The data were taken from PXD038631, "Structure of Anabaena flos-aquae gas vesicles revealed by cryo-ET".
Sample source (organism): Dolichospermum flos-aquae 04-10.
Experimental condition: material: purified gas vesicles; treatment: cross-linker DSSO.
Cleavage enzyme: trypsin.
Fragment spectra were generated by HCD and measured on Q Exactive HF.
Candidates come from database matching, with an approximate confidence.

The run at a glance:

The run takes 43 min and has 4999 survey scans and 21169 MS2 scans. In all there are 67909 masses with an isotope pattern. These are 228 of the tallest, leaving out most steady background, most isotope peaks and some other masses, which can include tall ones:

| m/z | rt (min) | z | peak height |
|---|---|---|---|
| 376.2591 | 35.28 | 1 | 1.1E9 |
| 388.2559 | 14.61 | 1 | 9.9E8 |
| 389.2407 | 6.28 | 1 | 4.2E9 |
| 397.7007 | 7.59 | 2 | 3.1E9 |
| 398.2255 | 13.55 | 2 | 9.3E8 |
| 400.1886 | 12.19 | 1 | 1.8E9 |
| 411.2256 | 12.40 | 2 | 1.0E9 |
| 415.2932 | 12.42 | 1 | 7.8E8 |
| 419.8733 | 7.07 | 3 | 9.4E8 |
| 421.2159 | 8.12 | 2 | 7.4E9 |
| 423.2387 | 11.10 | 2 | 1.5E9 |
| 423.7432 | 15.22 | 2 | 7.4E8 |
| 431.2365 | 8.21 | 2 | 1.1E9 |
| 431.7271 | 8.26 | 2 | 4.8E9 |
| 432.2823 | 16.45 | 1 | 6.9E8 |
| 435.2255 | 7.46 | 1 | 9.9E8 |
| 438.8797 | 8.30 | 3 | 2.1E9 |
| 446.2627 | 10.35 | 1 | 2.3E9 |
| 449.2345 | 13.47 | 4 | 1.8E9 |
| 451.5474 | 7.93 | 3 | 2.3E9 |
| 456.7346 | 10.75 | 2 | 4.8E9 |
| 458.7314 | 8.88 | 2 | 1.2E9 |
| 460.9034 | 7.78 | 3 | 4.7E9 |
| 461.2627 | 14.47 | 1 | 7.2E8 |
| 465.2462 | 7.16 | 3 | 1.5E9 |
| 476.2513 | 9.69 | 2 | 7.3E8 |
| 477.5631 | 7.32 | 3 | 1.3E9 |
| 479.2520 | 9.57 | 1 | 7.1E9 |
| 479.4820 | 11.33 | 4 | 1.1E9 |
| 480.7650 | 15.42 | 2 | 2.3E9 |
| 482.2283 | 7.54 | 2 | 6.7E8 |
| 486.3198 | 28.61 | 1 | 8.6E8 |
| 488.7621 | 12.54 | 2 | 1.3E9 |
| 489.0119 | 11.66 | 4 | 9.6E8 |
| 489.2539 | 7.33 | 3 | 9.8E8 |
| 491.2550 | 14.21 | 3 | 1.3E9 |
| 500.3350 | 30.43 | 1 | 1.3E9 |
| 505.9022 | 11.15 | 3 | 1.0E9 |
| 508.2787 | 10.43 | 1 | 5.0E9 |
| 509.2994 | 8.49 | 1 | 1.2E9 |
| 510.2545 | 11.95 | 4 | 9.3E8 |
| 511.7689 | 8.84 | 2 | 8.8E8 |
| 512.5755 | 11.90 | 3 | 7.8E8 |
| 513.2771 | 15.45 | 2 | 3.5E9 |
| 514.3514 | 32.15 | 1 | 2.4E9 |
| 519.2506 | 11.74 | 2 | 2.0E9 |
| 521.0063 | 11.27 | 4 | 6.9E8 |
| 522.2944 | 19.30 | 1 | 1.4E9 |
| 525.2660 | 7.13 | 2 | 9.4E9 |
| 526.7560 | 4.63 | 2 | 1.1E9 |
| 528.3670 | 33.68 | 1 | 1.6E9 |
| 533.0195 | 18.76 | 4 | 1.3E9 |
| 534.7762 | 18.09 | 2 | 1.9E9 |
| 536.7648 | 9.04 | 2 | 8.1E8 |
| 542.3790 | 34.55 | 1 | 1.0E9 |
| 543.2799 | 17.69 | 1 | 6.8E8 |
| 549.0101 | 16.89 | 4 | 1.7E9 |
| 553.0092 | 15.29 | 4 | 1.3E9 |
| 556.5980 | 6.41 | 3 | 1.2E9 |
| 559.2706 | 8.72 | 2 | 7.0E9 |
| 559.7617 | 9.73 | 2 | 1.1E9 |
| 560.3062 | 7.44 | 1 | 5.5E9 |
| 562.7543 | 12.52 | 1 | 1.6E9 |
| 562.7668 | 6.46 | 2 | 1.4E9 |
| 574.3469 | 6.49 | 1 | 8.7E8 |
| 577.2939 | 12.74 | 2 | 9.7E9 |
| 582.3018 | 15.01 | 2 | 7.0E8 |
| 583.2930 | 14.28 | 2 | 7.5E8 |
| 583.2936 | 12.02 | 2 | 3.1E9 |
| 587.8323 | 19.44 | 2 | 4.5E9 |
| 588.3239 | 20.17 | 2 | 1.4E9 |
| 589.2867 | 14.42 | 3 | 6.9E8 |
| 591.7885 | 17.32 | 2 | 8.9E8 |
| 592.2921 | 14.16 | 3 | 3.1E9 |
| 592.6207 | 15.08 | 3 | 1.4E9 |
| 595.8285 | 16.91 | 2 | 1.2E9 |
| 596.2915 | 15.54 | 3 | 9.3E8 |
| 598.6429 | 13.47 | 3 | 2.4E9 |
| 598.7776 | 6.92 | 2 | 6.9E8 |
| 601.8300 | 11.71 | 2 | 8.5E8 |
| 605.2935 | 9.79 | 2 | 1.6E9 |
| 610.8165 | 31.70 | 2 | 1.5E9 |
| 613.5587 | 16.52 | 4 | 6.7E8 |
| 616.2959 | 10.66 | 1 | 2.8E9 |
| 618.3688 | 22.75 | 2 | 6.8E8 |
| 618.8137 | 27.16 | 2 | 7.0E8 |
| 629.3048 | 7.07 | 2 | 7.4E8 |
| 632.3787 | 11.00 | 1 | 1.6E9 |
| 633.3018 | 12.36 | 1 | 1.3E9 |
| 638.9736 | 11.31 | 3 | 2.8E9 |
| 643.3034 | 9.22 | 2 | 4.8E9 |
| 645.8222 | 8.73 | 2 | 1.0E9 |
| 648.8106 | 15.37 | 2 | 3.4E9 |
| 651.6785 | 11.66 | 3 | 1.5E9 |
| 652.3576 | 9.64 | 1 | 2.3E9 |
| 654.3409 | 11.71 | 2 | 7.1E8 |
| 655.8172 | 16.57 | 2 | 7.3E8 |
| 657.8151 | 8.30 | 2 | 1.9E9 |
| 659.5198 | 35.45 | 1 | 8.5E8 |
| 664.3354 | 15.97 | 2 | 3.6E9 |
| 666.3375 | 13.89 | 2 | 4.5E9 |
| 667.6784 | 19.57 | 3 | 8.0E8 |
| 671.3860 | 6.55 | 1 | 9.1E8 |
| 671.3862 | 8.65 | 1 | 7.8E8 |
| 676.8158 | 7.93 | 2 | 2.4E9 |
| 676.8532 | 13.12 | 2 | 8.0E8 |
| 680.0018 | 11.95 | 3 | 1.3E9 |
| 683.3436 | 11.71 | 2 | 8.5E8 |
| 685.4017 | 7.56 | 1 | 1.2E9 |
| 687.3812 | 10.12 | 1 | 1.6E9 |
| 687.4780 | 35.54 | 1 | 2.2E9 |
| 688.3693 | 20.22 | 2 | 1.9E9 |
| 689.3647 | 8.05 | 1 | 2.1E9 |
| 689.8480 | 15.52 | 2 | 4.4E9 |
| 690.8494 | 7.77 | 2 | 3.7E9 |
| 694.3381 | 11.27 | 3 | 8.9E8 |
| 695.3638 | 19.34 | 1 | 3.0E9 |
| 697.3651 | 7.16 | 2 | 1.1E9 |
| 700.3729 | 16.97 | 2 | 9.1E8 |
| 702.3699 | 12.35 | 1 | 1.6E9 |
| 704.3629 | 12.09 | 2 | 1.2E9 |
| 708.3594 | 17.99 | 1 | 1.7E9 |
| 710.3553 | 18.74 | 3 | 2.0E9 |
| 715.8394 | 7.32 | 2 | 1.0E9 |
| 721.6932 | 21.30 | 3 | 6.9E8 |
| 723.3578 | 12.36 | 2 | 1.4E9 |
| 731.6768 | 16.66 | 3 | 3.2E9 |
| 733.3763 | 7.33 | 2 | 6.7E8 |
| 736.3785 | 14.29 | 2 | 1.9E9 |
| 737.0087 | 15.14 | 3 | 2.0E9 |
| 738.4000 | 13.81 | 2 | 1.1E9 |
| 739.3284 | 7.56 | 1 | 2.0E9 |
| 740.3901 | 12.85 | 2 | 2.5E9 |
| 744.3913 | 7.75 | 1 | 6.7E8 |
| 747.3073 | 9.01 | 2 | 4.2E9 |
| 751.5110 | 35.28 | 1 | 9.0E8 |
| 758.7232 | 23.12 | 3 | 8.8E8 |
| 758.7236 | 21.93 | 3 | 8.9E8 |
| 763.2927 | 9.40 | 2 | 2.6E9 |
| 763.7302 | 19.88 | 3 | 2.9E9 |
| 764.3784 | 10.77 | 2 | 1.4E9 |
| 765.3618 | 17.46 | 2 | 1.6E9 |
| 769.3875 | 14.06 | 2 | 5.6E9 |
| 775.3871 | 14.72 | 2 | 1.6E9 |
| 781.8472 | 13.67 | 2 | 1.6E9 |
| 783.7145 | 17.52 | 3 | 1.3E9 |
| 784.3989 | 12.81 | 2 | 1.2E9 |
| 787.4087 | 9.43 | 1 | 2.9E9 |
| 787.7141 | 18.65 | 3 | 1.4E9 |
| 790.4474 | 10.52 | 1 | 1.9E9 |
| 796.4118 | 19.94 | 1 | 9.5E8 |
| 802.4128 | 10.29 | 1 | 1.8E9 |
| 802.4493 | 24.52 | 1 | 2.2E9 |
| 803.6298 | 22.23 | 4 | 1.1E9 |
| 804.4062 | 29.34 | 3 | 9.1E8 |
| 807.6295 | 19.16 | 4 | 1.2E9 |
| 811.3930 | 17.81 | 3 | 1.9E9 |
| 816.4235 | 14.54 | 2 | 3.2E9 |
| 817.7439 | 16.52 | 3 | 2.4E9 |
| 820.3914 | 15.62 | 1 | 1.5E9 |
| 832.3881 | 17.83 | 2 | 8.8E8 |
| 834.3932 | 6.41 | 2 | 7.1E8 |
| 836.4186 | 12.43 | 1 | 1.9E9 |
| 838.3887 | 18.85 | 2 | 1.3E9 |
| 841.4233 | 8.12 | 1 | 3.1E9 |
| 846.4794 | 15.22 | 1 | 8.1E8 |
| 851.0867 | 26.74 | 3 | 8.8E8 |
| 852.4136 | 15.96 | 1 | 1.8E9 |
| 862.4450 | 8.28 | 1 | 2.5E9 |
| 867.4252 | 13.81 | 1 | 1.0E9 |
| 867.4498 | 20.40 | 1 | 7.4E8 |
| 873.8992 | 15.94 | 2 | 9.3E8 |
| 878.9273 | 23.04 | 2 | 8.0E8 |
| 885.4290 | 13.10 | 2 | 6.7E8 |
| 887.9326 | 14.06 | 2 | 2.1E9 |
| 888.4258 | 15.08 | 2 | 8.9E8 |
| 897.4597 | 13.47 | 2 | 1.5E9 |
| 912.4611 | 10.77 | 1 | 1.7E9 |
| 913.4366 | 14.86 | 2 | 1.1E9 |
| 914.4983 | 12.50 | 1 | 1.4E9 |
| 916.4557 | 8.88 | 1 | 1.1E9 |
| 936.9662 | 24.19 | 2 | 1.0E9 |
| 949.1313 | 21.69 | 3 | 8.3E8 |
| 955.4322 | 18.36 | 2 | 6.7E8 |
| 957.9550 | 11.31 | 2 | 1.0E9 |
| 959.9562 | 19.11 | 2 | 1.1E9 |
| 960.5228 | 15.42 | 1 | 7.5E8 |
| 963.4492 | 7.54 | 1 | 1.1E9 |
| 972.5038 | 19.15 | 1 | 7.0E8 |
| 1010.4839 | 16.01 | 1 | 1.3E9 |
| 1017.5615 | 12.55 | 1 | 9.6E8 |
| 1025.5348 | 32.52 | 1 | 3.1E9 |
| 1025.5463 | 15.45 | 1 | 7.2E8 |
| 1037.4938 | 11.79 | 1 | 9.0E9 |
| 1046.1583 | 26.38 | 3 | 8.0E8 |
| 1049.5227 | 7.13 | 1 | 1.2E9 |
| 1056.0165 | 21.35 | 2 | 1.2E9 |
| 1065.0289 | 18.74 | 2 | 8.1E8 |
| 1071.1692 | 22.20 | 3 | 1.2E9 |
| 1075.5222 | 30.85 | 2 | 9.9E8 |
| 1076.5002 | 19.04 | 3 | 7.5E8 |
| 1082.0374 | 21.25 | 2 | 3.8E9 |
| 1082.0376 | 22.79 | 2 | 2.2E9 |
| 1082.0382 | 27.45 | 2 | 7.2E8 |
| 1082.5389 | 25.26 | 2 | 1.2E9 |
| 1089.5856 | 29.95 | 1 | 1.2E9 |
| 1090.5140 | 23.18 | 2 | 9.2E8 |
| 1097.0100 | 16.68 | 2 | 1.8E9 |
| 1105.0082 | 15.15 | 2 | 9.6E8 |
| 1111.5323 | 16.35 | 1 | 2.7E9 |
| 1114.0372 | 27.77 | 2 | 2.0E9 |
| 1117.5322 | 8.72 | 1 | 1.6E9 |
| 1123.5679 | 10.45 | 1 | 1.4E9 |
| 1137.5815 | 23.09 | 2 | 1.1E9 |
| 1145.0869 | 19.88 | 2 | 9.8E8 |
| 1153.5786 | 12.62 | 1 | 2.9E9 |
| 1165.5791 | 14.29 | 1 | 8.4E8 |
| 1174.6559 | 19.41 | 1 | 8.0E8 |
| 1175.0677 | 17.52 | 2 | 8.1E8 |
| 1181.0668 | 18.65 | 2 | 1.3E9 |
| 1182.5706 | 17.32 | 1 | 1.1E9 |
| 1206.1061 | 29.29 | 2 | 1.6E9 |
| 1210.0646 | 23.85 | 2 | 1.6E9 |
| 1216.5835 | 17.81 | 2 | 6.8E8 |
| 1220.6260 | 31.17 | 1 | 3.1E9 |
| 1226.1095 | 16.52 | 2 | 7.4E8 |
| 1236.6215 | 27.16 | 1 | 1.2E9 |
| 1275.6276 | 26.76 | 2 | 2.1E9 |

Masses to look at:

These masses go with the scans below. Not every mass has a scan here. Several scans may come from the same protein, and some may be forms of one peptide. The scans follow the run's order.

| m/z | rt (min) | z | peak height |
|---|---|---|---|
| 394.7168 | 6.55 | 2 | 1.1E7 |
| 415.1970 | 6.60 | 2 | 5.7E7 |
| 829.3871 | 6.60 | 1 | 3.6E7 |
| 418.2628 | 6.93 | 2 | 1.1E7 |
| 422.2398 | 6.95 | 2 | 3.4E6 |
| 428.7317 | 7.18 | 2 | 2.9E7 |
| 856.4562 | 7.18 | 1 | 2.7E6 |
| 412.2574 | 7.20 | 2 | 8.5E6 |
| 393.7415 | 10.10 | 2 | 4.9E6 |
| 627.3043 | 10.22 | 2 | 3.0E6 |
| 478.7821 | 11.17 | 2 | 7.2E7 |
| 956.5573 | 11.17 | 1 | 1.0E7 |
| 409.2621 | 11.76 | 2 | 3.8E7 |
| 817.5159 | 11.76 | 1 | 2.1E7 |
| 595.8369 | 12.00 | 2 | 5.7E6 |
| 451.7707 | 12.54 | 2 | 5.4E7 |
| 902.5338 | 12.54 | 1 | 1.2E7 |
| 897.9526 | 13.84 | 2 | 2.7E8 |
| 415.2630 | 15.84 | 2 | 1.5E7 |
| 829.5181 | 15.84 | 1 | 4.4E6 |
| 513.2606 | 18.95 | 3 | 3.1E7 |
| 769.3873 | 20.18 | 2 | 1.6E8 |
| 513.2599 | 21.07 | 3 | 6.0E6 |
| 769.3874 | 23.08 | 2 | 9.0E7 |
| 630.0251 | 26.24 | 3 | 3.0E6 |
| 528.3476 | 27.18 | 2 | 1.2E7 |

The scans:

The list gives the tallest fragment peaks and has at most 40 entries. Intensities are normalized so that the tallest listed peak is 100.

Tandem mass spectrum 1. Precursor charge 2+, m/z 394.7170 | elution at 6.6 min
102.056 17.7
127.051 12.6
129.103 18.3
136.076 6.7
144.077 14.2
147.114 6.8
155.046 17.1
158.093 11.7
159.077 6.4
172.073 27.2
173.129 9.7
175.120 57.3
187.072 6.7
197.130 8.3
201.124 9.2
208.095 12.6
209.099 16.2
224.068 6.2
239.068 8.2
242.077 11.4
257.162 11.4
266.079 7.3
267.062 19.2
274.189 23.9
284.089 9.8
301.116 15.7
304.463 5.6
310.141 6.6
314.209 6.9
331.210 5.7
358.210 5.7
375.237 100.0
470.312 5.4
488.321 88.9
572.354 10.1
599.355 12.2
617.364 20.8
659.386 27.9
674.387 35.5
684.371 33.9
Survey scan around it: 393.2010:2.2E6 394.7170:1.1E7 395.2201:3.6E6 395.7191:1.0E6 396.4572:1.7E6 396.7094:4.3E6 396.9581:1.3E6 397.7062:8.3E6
What it could be:
1) NGEITVR - 99%
Source protein: Photosystem I reaction center subunit X (FJR39_09490, A0ACC7S5E7)
Explained peaks:
  102.056 imm E
  144.077 a2
  155.046 b2-NH3
  158.093 y1-NH3
  159.077 internal GE-CO
  172.073 b2
  173.129 internal TV-CO
  175.120 y1
  187.072 internal GE
  201.124 internal TV
  257.162 y2-NH3
  274.189 y2
  284.089 b3-NH3
  301.116 b3
  314.209 internal ITV
  358.210 y3-NH3
  375.237 y3
  470.312 y4-H2O
  488.321 y4
  599.355 y5-H2O
  617.364 y5
  674.387 y6

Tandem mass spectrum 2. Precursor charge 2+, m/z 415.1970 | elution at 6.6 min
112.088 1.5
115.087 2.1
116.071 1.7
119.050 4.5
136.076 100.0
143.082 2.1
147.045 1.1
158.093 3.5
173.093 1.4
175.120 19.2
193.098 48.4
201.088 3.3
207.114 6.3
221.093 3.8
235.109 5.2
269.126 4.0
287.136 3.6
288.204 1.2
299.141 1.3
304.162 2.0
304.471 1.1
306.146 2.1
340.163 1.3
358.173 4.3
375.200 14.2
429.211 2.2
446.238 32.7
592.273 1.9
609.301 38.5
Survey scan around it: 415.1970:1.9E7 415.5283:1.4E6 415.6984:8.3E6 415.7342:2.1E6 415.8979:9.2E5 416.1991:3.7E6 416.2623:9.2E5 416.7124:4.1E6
What it could be:
1) GYYAAER - 99%
Source protein: Peptidoglycan-binding protein (FJR39_04165, A0ACC7S2D0)
Explained peaks:
  112.088 imm R-NH3
  115.087 internal AA-CO
  136.076 imm Y
  143.082 internal AA
  158.093 y1-NH3
  173.093 internal AE-CO
  175.120 y1
  193.098 a2
  201.088 internal AE
  207.114 internal YA-CO
  221.093 b2
  235.109 internal YA
  287.136 y2-NH3
  304.162 y2
  306.146 internal YAA
  358.173 y3-NH3
  375.200 y3
  429.211 y4-NH3
  446.238 y4
  592.273 y5-NH3
  609.301 y5

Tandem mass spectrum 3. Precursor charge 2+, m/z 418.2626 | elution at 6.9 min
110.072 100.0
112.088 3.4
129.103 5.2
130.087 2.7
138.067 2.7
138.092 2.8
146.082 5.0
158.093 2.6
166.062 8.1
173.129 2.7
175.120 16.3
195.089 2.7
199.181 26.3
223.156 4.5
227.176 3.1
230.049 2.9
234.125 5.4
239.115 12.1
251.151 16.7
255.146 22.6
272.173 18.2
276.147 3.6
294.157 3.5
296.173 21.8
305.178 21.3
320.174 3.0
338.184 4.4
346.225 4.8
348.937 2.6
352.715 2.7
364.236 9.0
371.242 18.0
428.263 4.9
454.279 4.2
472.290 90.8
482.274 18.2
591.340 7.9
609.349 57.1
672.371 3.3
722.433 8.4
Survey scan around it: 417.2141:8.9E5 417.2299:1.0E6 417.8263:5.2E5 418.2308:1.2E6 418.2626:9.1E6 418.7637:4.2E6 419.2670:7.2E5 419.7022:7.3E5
What it could be:
1) ILHTVPR - 99%
Source protein: 50S ribosomal protein L17 (rplQ, A0ACC7S1A1)
Explained peaks:
  110.072 imm H
  112.088 imm R-NH3
  158.093 y1-NH3
  175.120 y1
  199.181 a2
  223.156 internal LH-CO
  227.176 b2
  239.115 internal HT
  251.151 internal LH
  255.146 y2-NH3
  272.173 y2
  296.173 y5-H2O^2+
  305.178 y5^2+
  320.174 internal HTV-H2O
  338.184 internal HTV
  346.225 b3-H2O
  352.715 y6-H2O^2+
  364.236 b3
  371.242 y3
  454.279 y4-H2O
  472.290 y4
  591.340 y5-H2O
  609.349 y5
  722.433 y6

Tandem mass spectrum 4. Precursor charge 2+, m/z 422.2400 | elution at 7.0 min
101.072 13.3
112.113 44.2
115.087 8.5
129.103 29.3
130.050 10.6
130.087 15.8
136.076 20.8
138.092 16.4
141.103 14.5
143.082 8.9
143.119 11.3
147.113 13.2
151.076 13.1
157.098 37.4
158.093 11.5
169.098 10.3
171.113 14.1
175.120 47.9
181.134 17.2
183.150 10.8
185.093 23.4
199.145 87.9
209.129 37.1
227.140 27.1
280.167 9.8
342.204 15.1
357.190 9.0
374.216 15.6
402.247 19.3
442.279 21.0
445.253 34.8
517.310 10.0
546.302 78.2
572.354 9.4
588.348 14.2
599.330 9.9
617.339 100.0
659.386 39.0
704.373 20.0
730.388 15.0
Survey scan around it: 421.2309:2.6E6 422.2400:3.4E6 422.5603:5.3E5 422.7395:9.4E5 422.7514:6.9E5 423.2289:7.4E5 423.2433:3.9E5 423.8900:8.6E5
What it could be:
1) SPAATAGIR - 50%
2) SPAATAGLR - 50%
Source protein: Trypsin-like serine protease (FJR39_12860, A0ACC7S6T5)
Explained peaks, taking the likeliest candidate:
  157.098 a2
  158.093 y1-NH3
  175.120 y1
  185.093 b2
  517.310 y5
  588.348 y6
  659.386 y7

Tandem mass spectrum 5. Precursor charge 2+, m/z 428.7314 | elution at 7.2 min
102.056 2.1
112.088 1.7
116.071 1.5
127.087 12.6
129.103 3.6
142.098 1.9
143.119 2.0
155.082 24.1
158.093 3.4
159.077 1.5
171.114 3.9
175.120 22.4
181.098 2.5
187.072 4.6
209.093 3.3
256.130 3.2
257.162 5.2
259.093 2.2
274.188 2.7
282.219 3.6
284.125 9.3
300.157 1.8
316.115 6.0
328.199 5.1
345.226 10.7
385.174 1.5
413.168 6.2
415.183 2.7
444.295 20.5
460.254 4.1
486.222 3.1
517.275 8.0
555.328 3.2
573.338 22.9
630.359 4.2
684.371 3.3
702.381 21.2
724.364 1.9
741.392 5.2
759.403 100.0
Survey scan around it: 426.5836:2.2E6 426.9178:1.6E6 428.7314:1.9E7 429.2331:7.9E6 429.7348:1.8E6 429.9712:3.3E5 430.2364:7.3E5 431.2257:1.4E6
What it could be:
1) PGEEVAVR - 99%
Source protein: 30S ribosomal protein S4 (rpsD, A0ACC7S7S7)
Explained peaks:
  102.056 imm E
  112.088 imm R-NH3
  127.087 a2
  143.119 internal VA-CO
  155.082 b2
  158.093 y1-NH3
  159.077 internal GE-CO
  171.114 internal VA
  175.120 y1
  187.072 internal GE
  256.130 a3
  257.162 y2-NH3
  259.093 internal EE
  274.188 y2
  284.125 b3
  300.157 internal EVA
  316.115 internal GEE
  328.199 y3-NH3
  345.226 y3
  385.174 a4
  413.168 b4
  415.183 internal GEEV
  444.295 y4
  555.328 y5-H2O
  573.338 y5
  684.371 y6-H2O
  702.381 y6
  741.392 y7-H2O
  759.403 y7

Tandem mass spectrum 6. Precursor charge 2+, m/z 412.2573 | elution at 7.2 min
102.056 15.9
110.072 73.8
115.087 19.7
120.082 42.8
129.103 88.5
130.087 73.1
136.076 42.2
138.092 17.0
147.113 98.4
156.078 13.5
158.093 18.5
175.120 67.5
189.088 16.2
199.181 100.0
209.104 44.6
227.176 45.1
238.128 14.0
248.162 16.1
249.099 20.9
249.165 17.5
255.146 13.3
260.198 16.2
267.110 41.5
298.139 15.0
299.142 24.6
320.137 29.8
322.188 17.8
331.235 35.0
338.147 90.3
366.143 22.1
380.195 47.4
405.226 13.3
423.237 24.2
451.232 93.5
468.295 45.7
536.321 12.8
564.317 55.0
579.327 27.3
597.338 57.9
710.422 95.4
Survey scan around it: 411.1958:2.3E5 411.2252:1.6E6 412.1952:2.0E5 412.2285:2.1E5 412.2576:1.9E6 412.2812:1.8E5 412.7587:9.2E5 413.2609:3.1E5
What it could be:
1) ILEHAIK - 99%
Source protein: 50S ribosomal protein L13 (rplM, A0ACC7S3X6)
Explained peaks:
  102.056 imm E
  110.072 imm H
  129.103 y1-H2O
  130.087 y1-NH3
  147.113 y1
  199.181 a2
  209.104 internal HA
  227.176 b2
  249.099 internal EH-H2O
  260.198 y2
  267.110 internal EH
  320.137 internal EHA-H2O
  322.188 internal HAI
  331.235 y3
  338.147 internal EHA
  380.195 internal LEH
  451.232 internal LEHA
  468.295 y4
  536.321 a5
  564.317 b5
  579.327 y5-H2O
  597.338 y5
  710.422 y6

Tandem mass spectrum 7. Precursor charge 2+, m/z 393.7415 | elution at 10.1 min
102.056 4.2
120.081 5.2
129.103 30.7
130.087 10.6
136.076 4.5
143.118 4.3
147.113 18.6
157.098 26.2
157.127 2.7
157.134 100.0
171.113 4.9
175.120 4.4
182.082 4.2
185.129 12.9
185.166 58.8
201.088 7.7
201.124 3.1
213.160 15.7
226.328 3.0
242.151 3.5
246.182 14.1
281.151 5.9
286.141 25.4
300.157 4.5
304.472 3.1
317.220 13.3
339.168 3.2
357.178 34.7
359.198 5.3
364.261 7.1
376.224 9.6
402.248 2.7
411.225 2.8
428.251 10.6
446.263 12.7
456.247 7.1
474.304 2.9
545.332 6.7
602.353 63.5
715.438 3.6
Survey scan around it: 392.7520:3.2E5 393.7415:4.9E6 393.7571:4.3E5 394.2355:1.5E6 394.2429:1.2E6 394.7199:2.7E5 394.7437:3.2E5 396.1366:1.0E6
What it could be:
1) ALGEVGLK - 80%
2) ALGVEGLK - 15%
Source protein: Sulfonate ABC transporter substrate-binding protein (FJR39_02945, A0ACC7S439), if the peptide is right
Explained peaks, taking the likeliest candidate:
  102.056 imm E
  129.103 y1-H2O
  130.087 y1-NH3
  143.118 internal LG-CO
  147.113 y1
  157.098 internal VG
  157.134 a2
  171.113 internal LG
  185.129 b2
  242.151 b3
  286.141 internal GEV
  300.157 internal LGE
  317.220 y3
  545.332 y5
  602.353 y6
  715.438 y7

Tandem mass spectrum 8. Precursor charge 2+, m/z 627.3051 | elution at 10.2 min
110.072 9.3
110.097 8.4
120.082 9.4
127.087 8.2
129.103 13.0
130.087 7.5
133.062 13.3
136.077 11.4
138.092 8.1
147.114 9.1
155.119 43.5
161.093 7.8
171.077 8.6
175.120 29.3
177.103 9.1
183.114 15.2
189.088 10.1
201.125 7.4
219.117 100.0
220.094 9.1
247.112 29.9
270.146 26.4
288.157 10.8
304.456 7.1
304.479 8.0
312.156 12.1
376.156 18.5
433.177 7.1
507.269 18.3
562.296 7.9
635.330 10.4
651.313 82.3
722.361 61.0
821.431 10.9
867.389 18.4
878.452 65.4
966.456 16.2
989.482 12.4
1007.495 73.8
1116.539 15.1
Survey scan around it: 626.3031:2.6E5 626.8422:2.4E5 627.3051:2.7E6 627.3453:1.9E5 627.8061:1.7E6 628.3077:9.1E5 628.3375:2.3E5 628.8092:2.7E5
What it could be:
1) M(+15.99)VEGVSQGFQR - 99%
Source protein: 50S ribosomal protein L6 (FJR39_02540, A0ACC7S2X7)
Explained peaks:
  120.082 imm F
  175.120 y1
  183.114 b2-CH4SO
  219.117 a2
  247.112 b2
  312.156 b3-CH4SO
  376.156 b3
  433.177 b4
  507.269 y4
  635.330 y5
  722.361 y6
  821.431 y7
  878.452 y8
  989.482 y9-H2O
  1007.495 y9

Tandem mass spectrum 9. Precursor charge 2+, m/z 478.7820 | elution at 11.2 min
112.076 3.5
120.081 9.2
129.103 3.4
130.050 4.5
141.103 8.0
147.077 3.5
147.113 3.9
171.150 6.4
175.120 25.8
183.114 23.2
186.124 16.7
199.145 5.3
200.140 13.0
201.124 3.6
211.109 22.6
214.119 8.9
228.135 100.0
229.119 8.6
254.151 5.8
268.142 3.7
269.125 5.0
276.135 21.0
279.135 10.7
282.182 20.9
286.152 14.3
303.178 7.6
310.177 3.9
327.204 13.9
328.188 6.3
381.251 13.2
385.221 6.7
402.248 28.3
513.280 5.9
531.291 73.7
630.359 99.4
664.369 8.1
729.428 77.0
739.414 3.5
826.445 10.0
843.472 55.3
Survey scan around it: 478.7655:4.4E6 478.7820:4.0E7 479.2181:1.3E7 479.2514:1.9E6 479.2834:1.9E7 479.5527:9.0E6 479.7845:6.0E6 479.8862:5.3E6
What it could be:
1) INVVEVQR - 99%
Source protein: 30S ribosomal protein S3 (rpsC, A0ACC7S1S2)
Explained peaks:
  171.150 internal VV-CO
  175.120 y1
  186.124 internal NV-CO
  199.145 internal VV
  200.140 a2
  201.124 internal VE-CO
  211.109 b2-NH3
  214.119 internal NV
  228.135 b2
  229.119 internal VE
  286.152 y2-NH3
  303.178 y2
  310.177 b3-NH3
  327.204 b3
  328.188 internal VVE
  385.221 y3-NH3
  402.248 y3
  513.280 y4-H2O
  531.291 y4
  630.359 y5
  729.428 y6
  826.445 y7-NH3
  843.472 y7

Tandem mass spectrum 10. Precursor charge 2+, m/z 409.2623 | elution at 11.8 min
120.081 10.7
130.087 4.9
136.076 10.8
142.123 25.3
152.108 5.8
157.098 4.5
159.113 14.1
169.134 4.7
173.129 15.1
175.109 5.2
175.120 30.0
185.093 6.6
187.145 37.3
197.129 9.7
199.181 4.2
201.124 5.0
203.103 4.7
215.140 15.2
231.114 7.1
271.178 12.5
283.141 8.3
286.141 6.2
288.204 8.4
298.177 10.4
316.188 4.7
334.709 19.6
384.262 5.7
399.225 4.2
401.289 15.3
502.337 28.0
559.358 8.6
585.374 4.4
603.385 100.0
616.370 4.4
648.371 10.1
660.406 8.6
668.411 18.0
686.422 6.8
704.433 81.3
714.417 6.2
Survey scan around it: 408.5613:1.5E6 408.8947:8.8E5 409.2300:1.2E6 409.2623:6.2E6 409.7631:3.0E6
What it could be:
1) ITTTLIR - 99%
Source protein: 50S ribosomal protein L17 (rplQ, A0ACC7S1A1)
Explained peaks:
  175.109 internal TT-CO
  175.120 y1
  185.093 internal TT-H2O
  187.145 a2
  197.129 b2-H2O
  203.103 internal TT
  215.140 b2
  271.178 y2-NH3
  288.204 y2
  298.177 b3-H2O
  316.188 b3
  384.262 y3-NH3
  399.225 b4-H2O
  401.289 y3
  502.337 y4
  585.374 y5-H2O
  603.385 y5
  686.422 y6-H2O
  704.433 y6

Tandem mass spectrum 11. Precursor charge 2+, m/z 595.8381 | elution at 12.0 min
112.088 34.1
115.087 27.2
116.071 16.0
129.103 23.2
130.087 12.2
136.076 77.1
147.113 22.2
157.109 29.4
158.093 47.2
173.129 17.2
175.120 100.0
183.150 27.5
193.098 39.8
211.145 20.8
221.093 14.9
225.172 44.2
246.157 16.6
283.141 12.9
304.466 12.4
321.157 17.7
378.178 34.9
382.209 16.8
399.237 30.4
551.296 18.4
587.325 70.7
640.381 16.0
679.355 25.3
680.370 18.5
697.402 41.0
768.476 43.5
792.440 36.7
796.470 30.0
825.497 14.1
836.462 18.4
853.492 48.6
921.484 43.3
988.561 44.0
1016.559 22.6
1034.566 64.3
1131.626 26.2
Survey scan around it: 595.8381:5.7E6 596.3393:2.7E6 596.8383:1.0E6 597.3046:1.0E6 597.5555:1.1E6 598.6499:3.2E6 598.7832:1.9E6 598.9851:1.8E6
What it could be:
1) RLEIQGVGYR - 99%
Source protein: 50S ribosomal protein L6 (FJR39_02540, A0ACC7S2X7)
Explained peaks:
  112.088 imm R-NH3
  136.076 imm Y
  157.109 y1-H2O
  158.093 y1-NH3
  175.120 y1
  193.098 internal GY-CO
  221.093 internal GY
  321.157 y2-NH3
  378.178 y3-NH3
  382.209 b3-NH3
  399.237 b3
  551.296 y5
  587.325 precursor-NH3^2+
  640.381 b5
  679.355 y6
  680.370 b6-NH3
  697.402 b6
  768.476 a7
  792.440 y7
  796.470 b7
  825.497 a8
  836.462 b8-NH3
  853.492 b8
  921.484 y8
  988.561 a9
  1016.559 b9
  1034.566 y9

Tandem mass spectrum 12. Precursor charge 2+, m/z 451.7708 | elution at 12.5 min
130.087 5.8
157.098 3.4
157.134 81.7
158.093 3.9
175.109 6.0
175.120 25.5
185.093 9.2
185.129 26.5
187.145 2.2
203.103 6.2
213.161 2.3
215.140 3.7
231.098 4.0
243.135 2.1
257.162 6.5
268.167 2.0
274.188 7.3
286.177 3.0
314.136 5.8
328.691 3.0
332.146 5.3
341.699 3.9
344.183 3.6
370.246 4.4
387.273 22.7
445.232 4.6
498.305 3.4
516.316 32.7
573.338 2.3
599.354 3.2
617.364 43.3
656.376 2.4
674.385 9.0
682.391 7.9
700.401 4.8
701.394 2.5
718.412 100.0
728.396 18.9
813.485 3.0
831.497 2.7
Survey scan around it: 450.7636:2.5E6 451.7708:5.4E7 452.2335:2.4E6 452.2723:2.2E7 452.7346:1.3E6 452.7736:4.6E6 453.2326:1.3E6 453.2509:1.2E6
What it could be:
1) ALTTELVR - 99%
Source protein: 50S ribosomal protein L17 (rplQ, A0ACC7S1A1)
Explained peaks:
  157.134 a2
  158.093 y1-NH3
  175.109 internal TT-CO
  175.120 y1
  185.093 internal TT-H2O
  185.129 b2
  187.145 internal LT-CO
  203.103 internal TT
  213.161 internal LV
  215.140 internal LT
  231.098 internal TE
  243.135 internal EL
  257.162 y2-NH3
  268.167 b3-H2O
  274.188 y2
  286.177 b3
  314.136 internal TTE-H2O
  332.146 internal TTE
  344.183 internal TEL
  370.246 y3-NH3
  387.273 y3
  445.232 internal LTTE
  498.305 y4-H2O
  516.316 y4
  599.354 y5-H2O
  617.364 y5
  700.401 y6-H2O
  718.412 y6
  813.485 y7-H2O
  831.497 y7

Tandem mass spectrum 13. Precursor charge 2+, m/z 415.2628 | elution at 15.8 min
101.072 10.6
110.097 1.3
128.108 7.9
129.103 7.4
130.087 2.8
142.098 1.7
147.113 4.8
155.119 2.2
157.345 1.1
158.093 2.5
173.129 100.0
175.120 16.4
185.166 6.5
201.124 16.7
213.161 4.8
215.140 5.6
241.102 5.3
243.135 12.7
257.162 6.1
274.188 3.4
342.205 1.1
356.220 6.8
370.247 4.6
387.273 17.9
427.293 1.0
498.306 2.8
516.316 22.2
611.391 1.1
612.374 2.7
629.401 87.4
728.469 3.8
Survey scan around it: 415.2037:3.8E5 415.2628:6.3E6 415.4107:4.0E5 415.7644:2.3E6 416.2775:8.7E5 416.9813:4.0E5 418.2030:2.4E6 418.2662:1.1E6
What it could be:
1) TVLELVR - 99%
Source protein: Gas vesicle protein K (FJR39_01465, A0ACC7S0V1)
Explained peaks:
  158.093 y1-NH3
  173.129 a2
  175.120 y1
  185.166 internal VL-CO
  201.124 b2
  213.161 internal VL
  215.140 internal LE-CO
  243.135 internal LE
  257.162 y2-NH3
  274.188 y2
  342.205 internal VLE
  356.220 internal LEL
  370.247 y3-NH3
  387.273 y3
  498.306 y4-H2O
  516.316 y4
  611.391 y5-H2O
  612.374 y5-NH3
  629.401 y5
  728.469 y6

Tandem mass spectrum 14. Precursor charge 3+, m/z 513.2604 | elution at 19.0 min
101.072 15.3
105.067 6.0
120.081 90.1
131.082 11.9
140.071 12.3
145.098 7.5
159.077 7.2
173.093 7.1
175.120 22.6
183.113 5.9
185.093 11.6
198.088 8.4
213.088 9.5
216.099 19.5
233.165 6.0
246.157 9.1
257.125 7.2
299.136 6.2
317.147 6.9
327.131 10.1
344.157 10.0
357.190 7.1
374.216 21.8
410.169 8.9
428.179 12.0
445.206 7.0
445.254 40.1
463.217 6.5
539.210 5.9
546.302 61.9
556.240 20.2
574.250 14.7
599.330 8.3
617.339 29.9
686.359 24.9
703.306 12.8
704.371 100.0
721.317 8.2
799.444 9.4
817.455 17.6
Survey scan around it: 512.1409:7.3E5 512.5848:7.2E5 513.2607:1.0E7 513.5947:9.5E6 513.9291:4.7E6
What it could be:
1) ETSQQFLSATAQAR - 75%
Explained peaks:
  101.072 imm Q
  120.081 imm F
  131.082 internal SA-CO
  145.098 internal AT-CO
  159.077 internal SA
  173.093 internal AT
  175.120 y1
  198.088 internal SQ-H2O
  213.088 b2-H2O
  216.099 internal SQ
  246.157 y2
  257.125 internal QQ
  299.136 internal TSQ-H2O
  317.147 internal TSQ
  344.157 internal SQQ
  357.190 y3-NH3
  374.216 y3
  428.179 b4-H2O
  445.206 internal TSQQ
  445.254 y4
  546.302 y5
  556.240 b5-H2O
  574.250 b5
  599.330 y6-H2O
  617.339 y6
  686.359 y7-H2O
  703.306 b6-H2O
  704.371 y7
  721.317 b6
  799.444 y8-H2O
  817.455 y8

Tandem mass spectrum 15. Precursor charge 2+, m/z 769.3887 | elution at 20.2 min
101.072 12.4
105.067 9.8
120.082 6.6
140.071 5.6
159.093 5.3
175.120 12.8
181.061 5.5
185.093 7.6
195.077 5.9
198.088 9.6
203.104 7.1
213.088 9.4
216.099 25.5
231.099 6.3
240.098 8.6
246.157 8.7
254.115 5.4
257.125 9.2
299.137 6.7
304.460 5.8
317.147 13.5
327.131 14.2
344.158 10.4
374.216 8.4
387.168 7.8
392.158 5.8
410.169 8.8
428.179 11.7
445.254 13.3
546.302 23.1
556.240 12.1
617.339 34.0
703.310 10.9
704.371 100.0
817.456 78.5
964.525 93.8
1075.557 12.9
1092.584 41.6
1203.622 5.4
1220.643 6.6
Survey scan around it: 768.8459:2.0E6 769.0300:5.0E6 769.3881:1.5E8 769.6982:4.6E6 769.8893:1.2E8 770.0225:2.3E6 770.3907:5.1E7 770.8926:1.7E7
What it could be:
1) ETSQQFLSATAQAR - 75%
Explained peaks:
  101.072 imm Q
  120.082 imm F
  175.120 y1
  198.088 internal SQ-H2O
  203.104 a2
  213.088 b2-H2O
  216.099 internal SQ
  231.099 b2
  246.157 y2
  257.125 internal QQ
  299.137 internal TSQ-H2O
  317.147 internal TSQ
  344.158 internal SQQ
  374.216 y3
  428.179 b4-H2O
  445.254 y4
  546.302 y5
  556.240 b5-H2O
  617.339 y6
  703.310 b6-H2O
  704.371 y7
  817.456 y8
  964.525 y9
  1075.557 y10-NH3
  1092.584 y10
  1203.622 y11-NH3
  1220.643 y11

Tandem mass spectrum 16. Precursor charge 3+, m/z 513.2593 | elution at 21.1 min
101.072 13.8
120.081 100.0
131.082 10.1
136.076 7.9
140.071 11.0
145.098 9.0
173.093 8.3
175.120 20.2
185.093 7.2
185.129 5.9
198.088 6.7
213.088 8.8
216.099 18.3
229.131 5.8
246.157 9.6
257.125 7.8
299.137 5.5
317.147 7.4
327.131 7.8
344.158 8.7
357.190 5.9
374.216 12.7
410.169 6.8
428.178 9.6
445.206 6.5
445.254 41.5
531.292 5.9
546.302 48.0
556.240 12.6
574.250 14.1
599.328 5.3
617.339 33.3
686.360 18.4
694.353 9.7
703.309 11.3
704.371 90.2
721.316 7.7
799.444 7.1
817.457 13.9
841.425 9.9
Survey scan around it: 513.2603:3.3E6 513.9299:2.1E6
What it could be:
1) ETSQQFLSATAQAR - 75%
Explained peaks:
  101.072 imm Q
  120.081 imm F
  145.098 internal AT-CO
  173.093 internal AT
  175.120 y1
  198.088 internal SQ-H2O
  213.088 b2-H2O
  216.099 internal SQ
  229.131 y2-NH3
  246.157 y2
  257.125 internal QQ
  299.137 internal TSQ-H2O
  317.147 internal TSQ
  344.158 internal SQQ
  357.190 y3-NH3
  374.216 y3
  428.178 b4-H2O
  445.206 internal TSQQ
  445.254 y4
  546.302 y5
  556.240 b5-H2O
  574.250 b5
  599.328 y6-H2O
  617.339 y6
  686.360 y7-H2O
  703.309 b6-H2O
  704.371 y7
  721.316 b6
  799.444 y8-H2O
  817.457 y8

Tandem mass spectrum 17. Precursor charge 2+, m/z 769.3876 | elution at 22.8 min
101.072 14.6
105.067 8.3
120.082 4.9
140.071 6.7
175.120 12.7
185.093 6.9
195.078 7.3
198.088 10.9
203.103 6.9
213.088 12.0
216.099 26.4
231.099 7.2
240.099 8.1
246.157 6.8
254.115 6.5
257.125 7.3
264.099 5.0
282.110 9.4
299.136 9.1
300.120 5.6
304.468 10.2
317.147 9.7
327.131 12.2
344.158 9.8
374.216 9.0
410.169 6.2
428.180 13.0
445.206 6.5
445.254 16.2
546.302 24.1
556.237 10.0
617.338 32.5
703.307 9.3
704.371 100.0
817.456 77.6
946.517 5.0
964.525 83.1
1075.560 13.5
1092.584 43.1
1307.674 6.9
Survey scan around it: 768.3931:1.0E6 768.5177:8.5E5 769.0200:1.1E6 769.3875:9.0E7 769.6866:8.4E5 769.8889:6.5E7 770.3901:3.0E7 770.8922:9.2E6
What it could be:
1) ETSQQFLSATAQAR - 75%
Explained peaks:
  101.072 imm Q
  120.082 imm F
  175.120 y1
  198.088 internal SQ-H2O
  203.103 a2
  213.088 b2-H2O
  216.099 internal SQ
  231.099 b2
  246.157 y2
  257.125 internal QQ
  299.136 internal TSQ-H2O
  300.120 b3-H2O
  317.147 internal TSQ
  344.158 internal SQQ
  374.216 y3
  428.180 b4-H2O
  445.206 internal TSQQ
  445.254 y4
  546.302 y5
  556.237 b5-H2O
  617.338 y6
  703.307 b6-H2O
  704.371 y7
  817.456 y8
  946.517 y9-H2O
  964.525 y9
  1075.560 y10-NH3
  1092.584 y10
  1307.674 y12

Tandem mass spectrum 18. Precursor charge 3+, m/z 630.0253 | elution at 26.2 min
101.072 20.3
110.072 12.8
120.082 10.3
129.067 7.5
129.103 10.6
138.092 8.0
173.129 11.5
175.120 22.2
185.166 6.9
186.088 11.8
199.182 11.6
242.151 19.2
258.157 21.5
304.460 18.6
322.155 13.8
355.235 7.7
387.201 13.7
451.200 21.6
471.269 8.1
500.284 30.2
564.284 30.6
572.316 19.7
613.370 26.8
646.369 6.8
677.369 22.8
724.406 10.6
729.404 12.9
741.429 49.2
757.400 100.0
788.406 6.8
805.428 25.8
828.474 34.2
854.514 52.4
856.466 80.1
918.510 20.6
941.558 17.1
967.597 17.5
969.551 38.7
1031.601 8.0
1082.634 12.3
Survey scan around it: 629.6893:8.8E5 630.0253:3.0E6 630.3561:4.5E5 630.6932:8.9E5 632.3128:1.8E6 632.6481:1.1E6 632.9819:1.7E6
What it could be:
1) RVAGSTGQVLLQLLEM(+15.99)R selected as M+1 - 99%
Source protein: 30S ribosomal protein S4 (rpsD, A0ACC7S7S7)
Explained peaks:
  101.072 imm Q
  129.067 internal AG
  175.120 y1
  186.088 internal GQ
  242.151 internal LQ
  258.157 y2-CH4SO
  322.155 y2
  355.235 internal LLQ
  387.201 y3-CH4SO
  451.200 y3
  471.269 b5
  500.284 y4-CH4SO
  564.284 y4
  572.316 b6
  613.370 y5-CH4SO
  677.369 y5
  729.404 a8
  741.429 y6-CH4SO
  757.400 b8
  788.406 y6-NH3
  805.428 y6
  828.474 a9
  854.514 y7-CH4SO
  856.466 b9
  918.510 y7
  941.558 a10
  967.597 y8-CH4SO
  969.551 b10
  1031.601 y8
  1082.634 b11

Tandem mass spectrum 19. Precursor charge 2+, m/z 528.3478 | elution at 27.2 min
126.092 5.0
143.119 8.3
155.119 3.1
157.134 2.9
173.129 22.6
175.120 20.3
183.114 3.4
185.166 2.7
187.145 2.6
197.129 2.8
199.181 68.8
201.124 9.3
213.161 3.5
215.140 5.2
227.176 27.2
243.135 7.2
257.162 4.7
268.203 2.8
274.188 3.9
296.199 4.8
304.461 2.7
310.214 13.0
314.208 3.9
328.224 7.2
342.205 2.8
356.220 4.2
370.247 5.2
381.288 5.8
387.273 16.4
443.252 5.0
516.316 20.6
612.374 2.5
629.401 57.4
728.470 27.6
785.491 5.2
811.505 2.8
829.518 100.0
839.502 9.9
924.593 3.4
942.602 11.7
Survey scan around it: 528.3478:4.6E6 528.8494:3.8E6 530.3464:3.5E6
Against scan 13, this peptide measures about 226.17 Da heavier. Shared peaks include scan 13's y1, y2, y3, y4, y5 and y6.
What it could be:
1) LLTVLELVR - 99%
Source protein: Gas vesicle protein K (FJR39_01465, A0ACC7S0V1)
Explained peaks:
  173.129 internal TV-CO
  175.120 y1
  183.114 internal TV-H2O
  185.166 internal VL-CO
  187.145 internal LT-CO
  197.129 internal LT-H2O
  199.181 a2
  201.124 internal TV
  213.161 internal VL
  215.140 internal LT
  227.176 b2
  243.135 internal LE
  257.162 y2-NH3
  274.188 y2
  296.199 internal LTV-H2O
  310.214 b3-H2O
  314.208 internal LTV
  328.224 b3
  342.205 internal VLE
  356.220 internal LEL
  370.247 y3-NH3
  387.273 y3
  443.252 internal TVLE
  516.316 y4
  612.374 y5-NH3
  629.401 y5
  728.470 y6
  811.505 y7-H2O
  829.518 y7
  924.593 y8-H2O
  942.602 y8

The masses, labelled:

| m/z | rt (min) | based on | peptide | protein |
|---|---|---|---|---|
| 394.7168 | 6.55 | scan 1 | NGEITVR | Photosystem I reaction center subunit X (A0ACC7S5E7) |
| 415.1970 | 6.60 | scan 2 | GYYAAER | Peptidoglycan-binding protein (A0ACC7S2D0) |
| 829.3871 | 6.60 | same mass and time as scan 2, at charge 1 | GYYAAER | Peptidoglycan-binding protein (A0ACC7S2D0) |
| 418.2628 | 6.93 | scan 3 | ILHTVPR | rplQ |
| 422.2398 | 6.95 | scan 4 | SPAATAGIR (I or L uncertain) | Trypsin-like serine protease (A0ACC7S6T5) |
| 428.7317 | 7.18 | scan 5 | PGEEVAVR | rpsD |
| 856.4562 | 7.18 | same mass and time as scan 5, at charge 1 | PGEEVAVR | rpsD |
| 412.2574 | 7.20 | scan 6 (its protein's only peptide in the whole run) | ILEHAIK | rplM (rests on one peptide) |
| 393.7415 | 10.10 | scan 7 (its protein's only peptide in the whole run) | ALGEVGLK (uncertain) | Sulfonate ABC transporter substrate-binding protein (A0ACC7S439), if the peptide is right (rests on one peptide) |
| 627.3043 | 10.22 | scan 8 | M(+15.99)VEGVSQGFQR | 50S ribosomal protein L6 (A0ACC7S2X7) |
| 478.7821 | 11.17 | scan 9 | INVVEVQR | rpsC |
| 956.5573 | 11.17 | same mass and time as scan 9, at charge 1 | INVVEVQR | rpsC |
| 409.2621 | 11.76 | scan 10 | ITTTLIR | rplQ |
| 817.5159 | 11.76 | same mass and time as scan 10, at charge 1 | ITTTLIR | rplQ |
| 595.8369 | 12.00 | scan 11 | RLEIQGVGYR | 50S ribosomal protein L6 (A0ACC7S2X7) |
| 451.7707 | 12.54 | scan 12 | ALTTELVR | rplQ |
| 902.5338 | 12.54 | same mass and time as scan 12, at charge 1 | ALTTELVR | rplQ |
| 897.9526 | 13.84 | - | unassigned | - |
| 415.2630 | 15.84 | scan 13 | TVLELVR | Gas vesicle protein K (A0ACC7S0V1) |
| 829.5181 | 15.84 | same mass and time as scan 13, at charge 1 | TVLELVR | Gas vesicle protein K (A0ACC7S0V1) |
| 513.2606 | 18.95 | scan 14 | ETSQQFLSATAQAR (uncertain) | - |
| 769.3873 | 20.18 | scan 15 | ETSQQFLSATAQAR (uncertain) | - |
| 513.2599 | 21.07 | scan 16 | ETSQQFLSATAQAR (uncertain) | - |
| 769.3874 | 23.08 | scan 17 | ETSQQFLSATAQAR (uncertain) | - |
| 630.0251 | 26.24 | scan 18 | RVAGSTGQVLLQLLEM(+15.99)R selected as M+1 | rpsD |
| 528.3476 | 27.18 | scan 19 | LLTVLELVR | Gas vesicle protein K (A0ACC7S0V1) |

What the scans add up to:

- Scans 3, 10 and 12: 3 peptides of 50S ribosomal protein L17 (rplQ, A0ACC7S1A1). These scans cover residues 23-30, 34-40 and 97-103 of its 116 residues.
- Scans 5 and 18: 2 peptides of 30S ribosomal protein S4 (rpsD, A0ACC7S7S7). These scans cover residues 75-91 and 133-140 of its 202 residues.
- Scans 8 and 11: 2 peptides of 50S ribosomal protein L6 (FJR39_02540, A0ACC7S2X7). These scans cover residues 75-95 of its 182 residues.
- Scans 13 and 19: 2 peptides of Gas vesicle protein K (FJR39_01465, A0ACC7S0V1). These scans cover residues 29-37 of its 155 residues.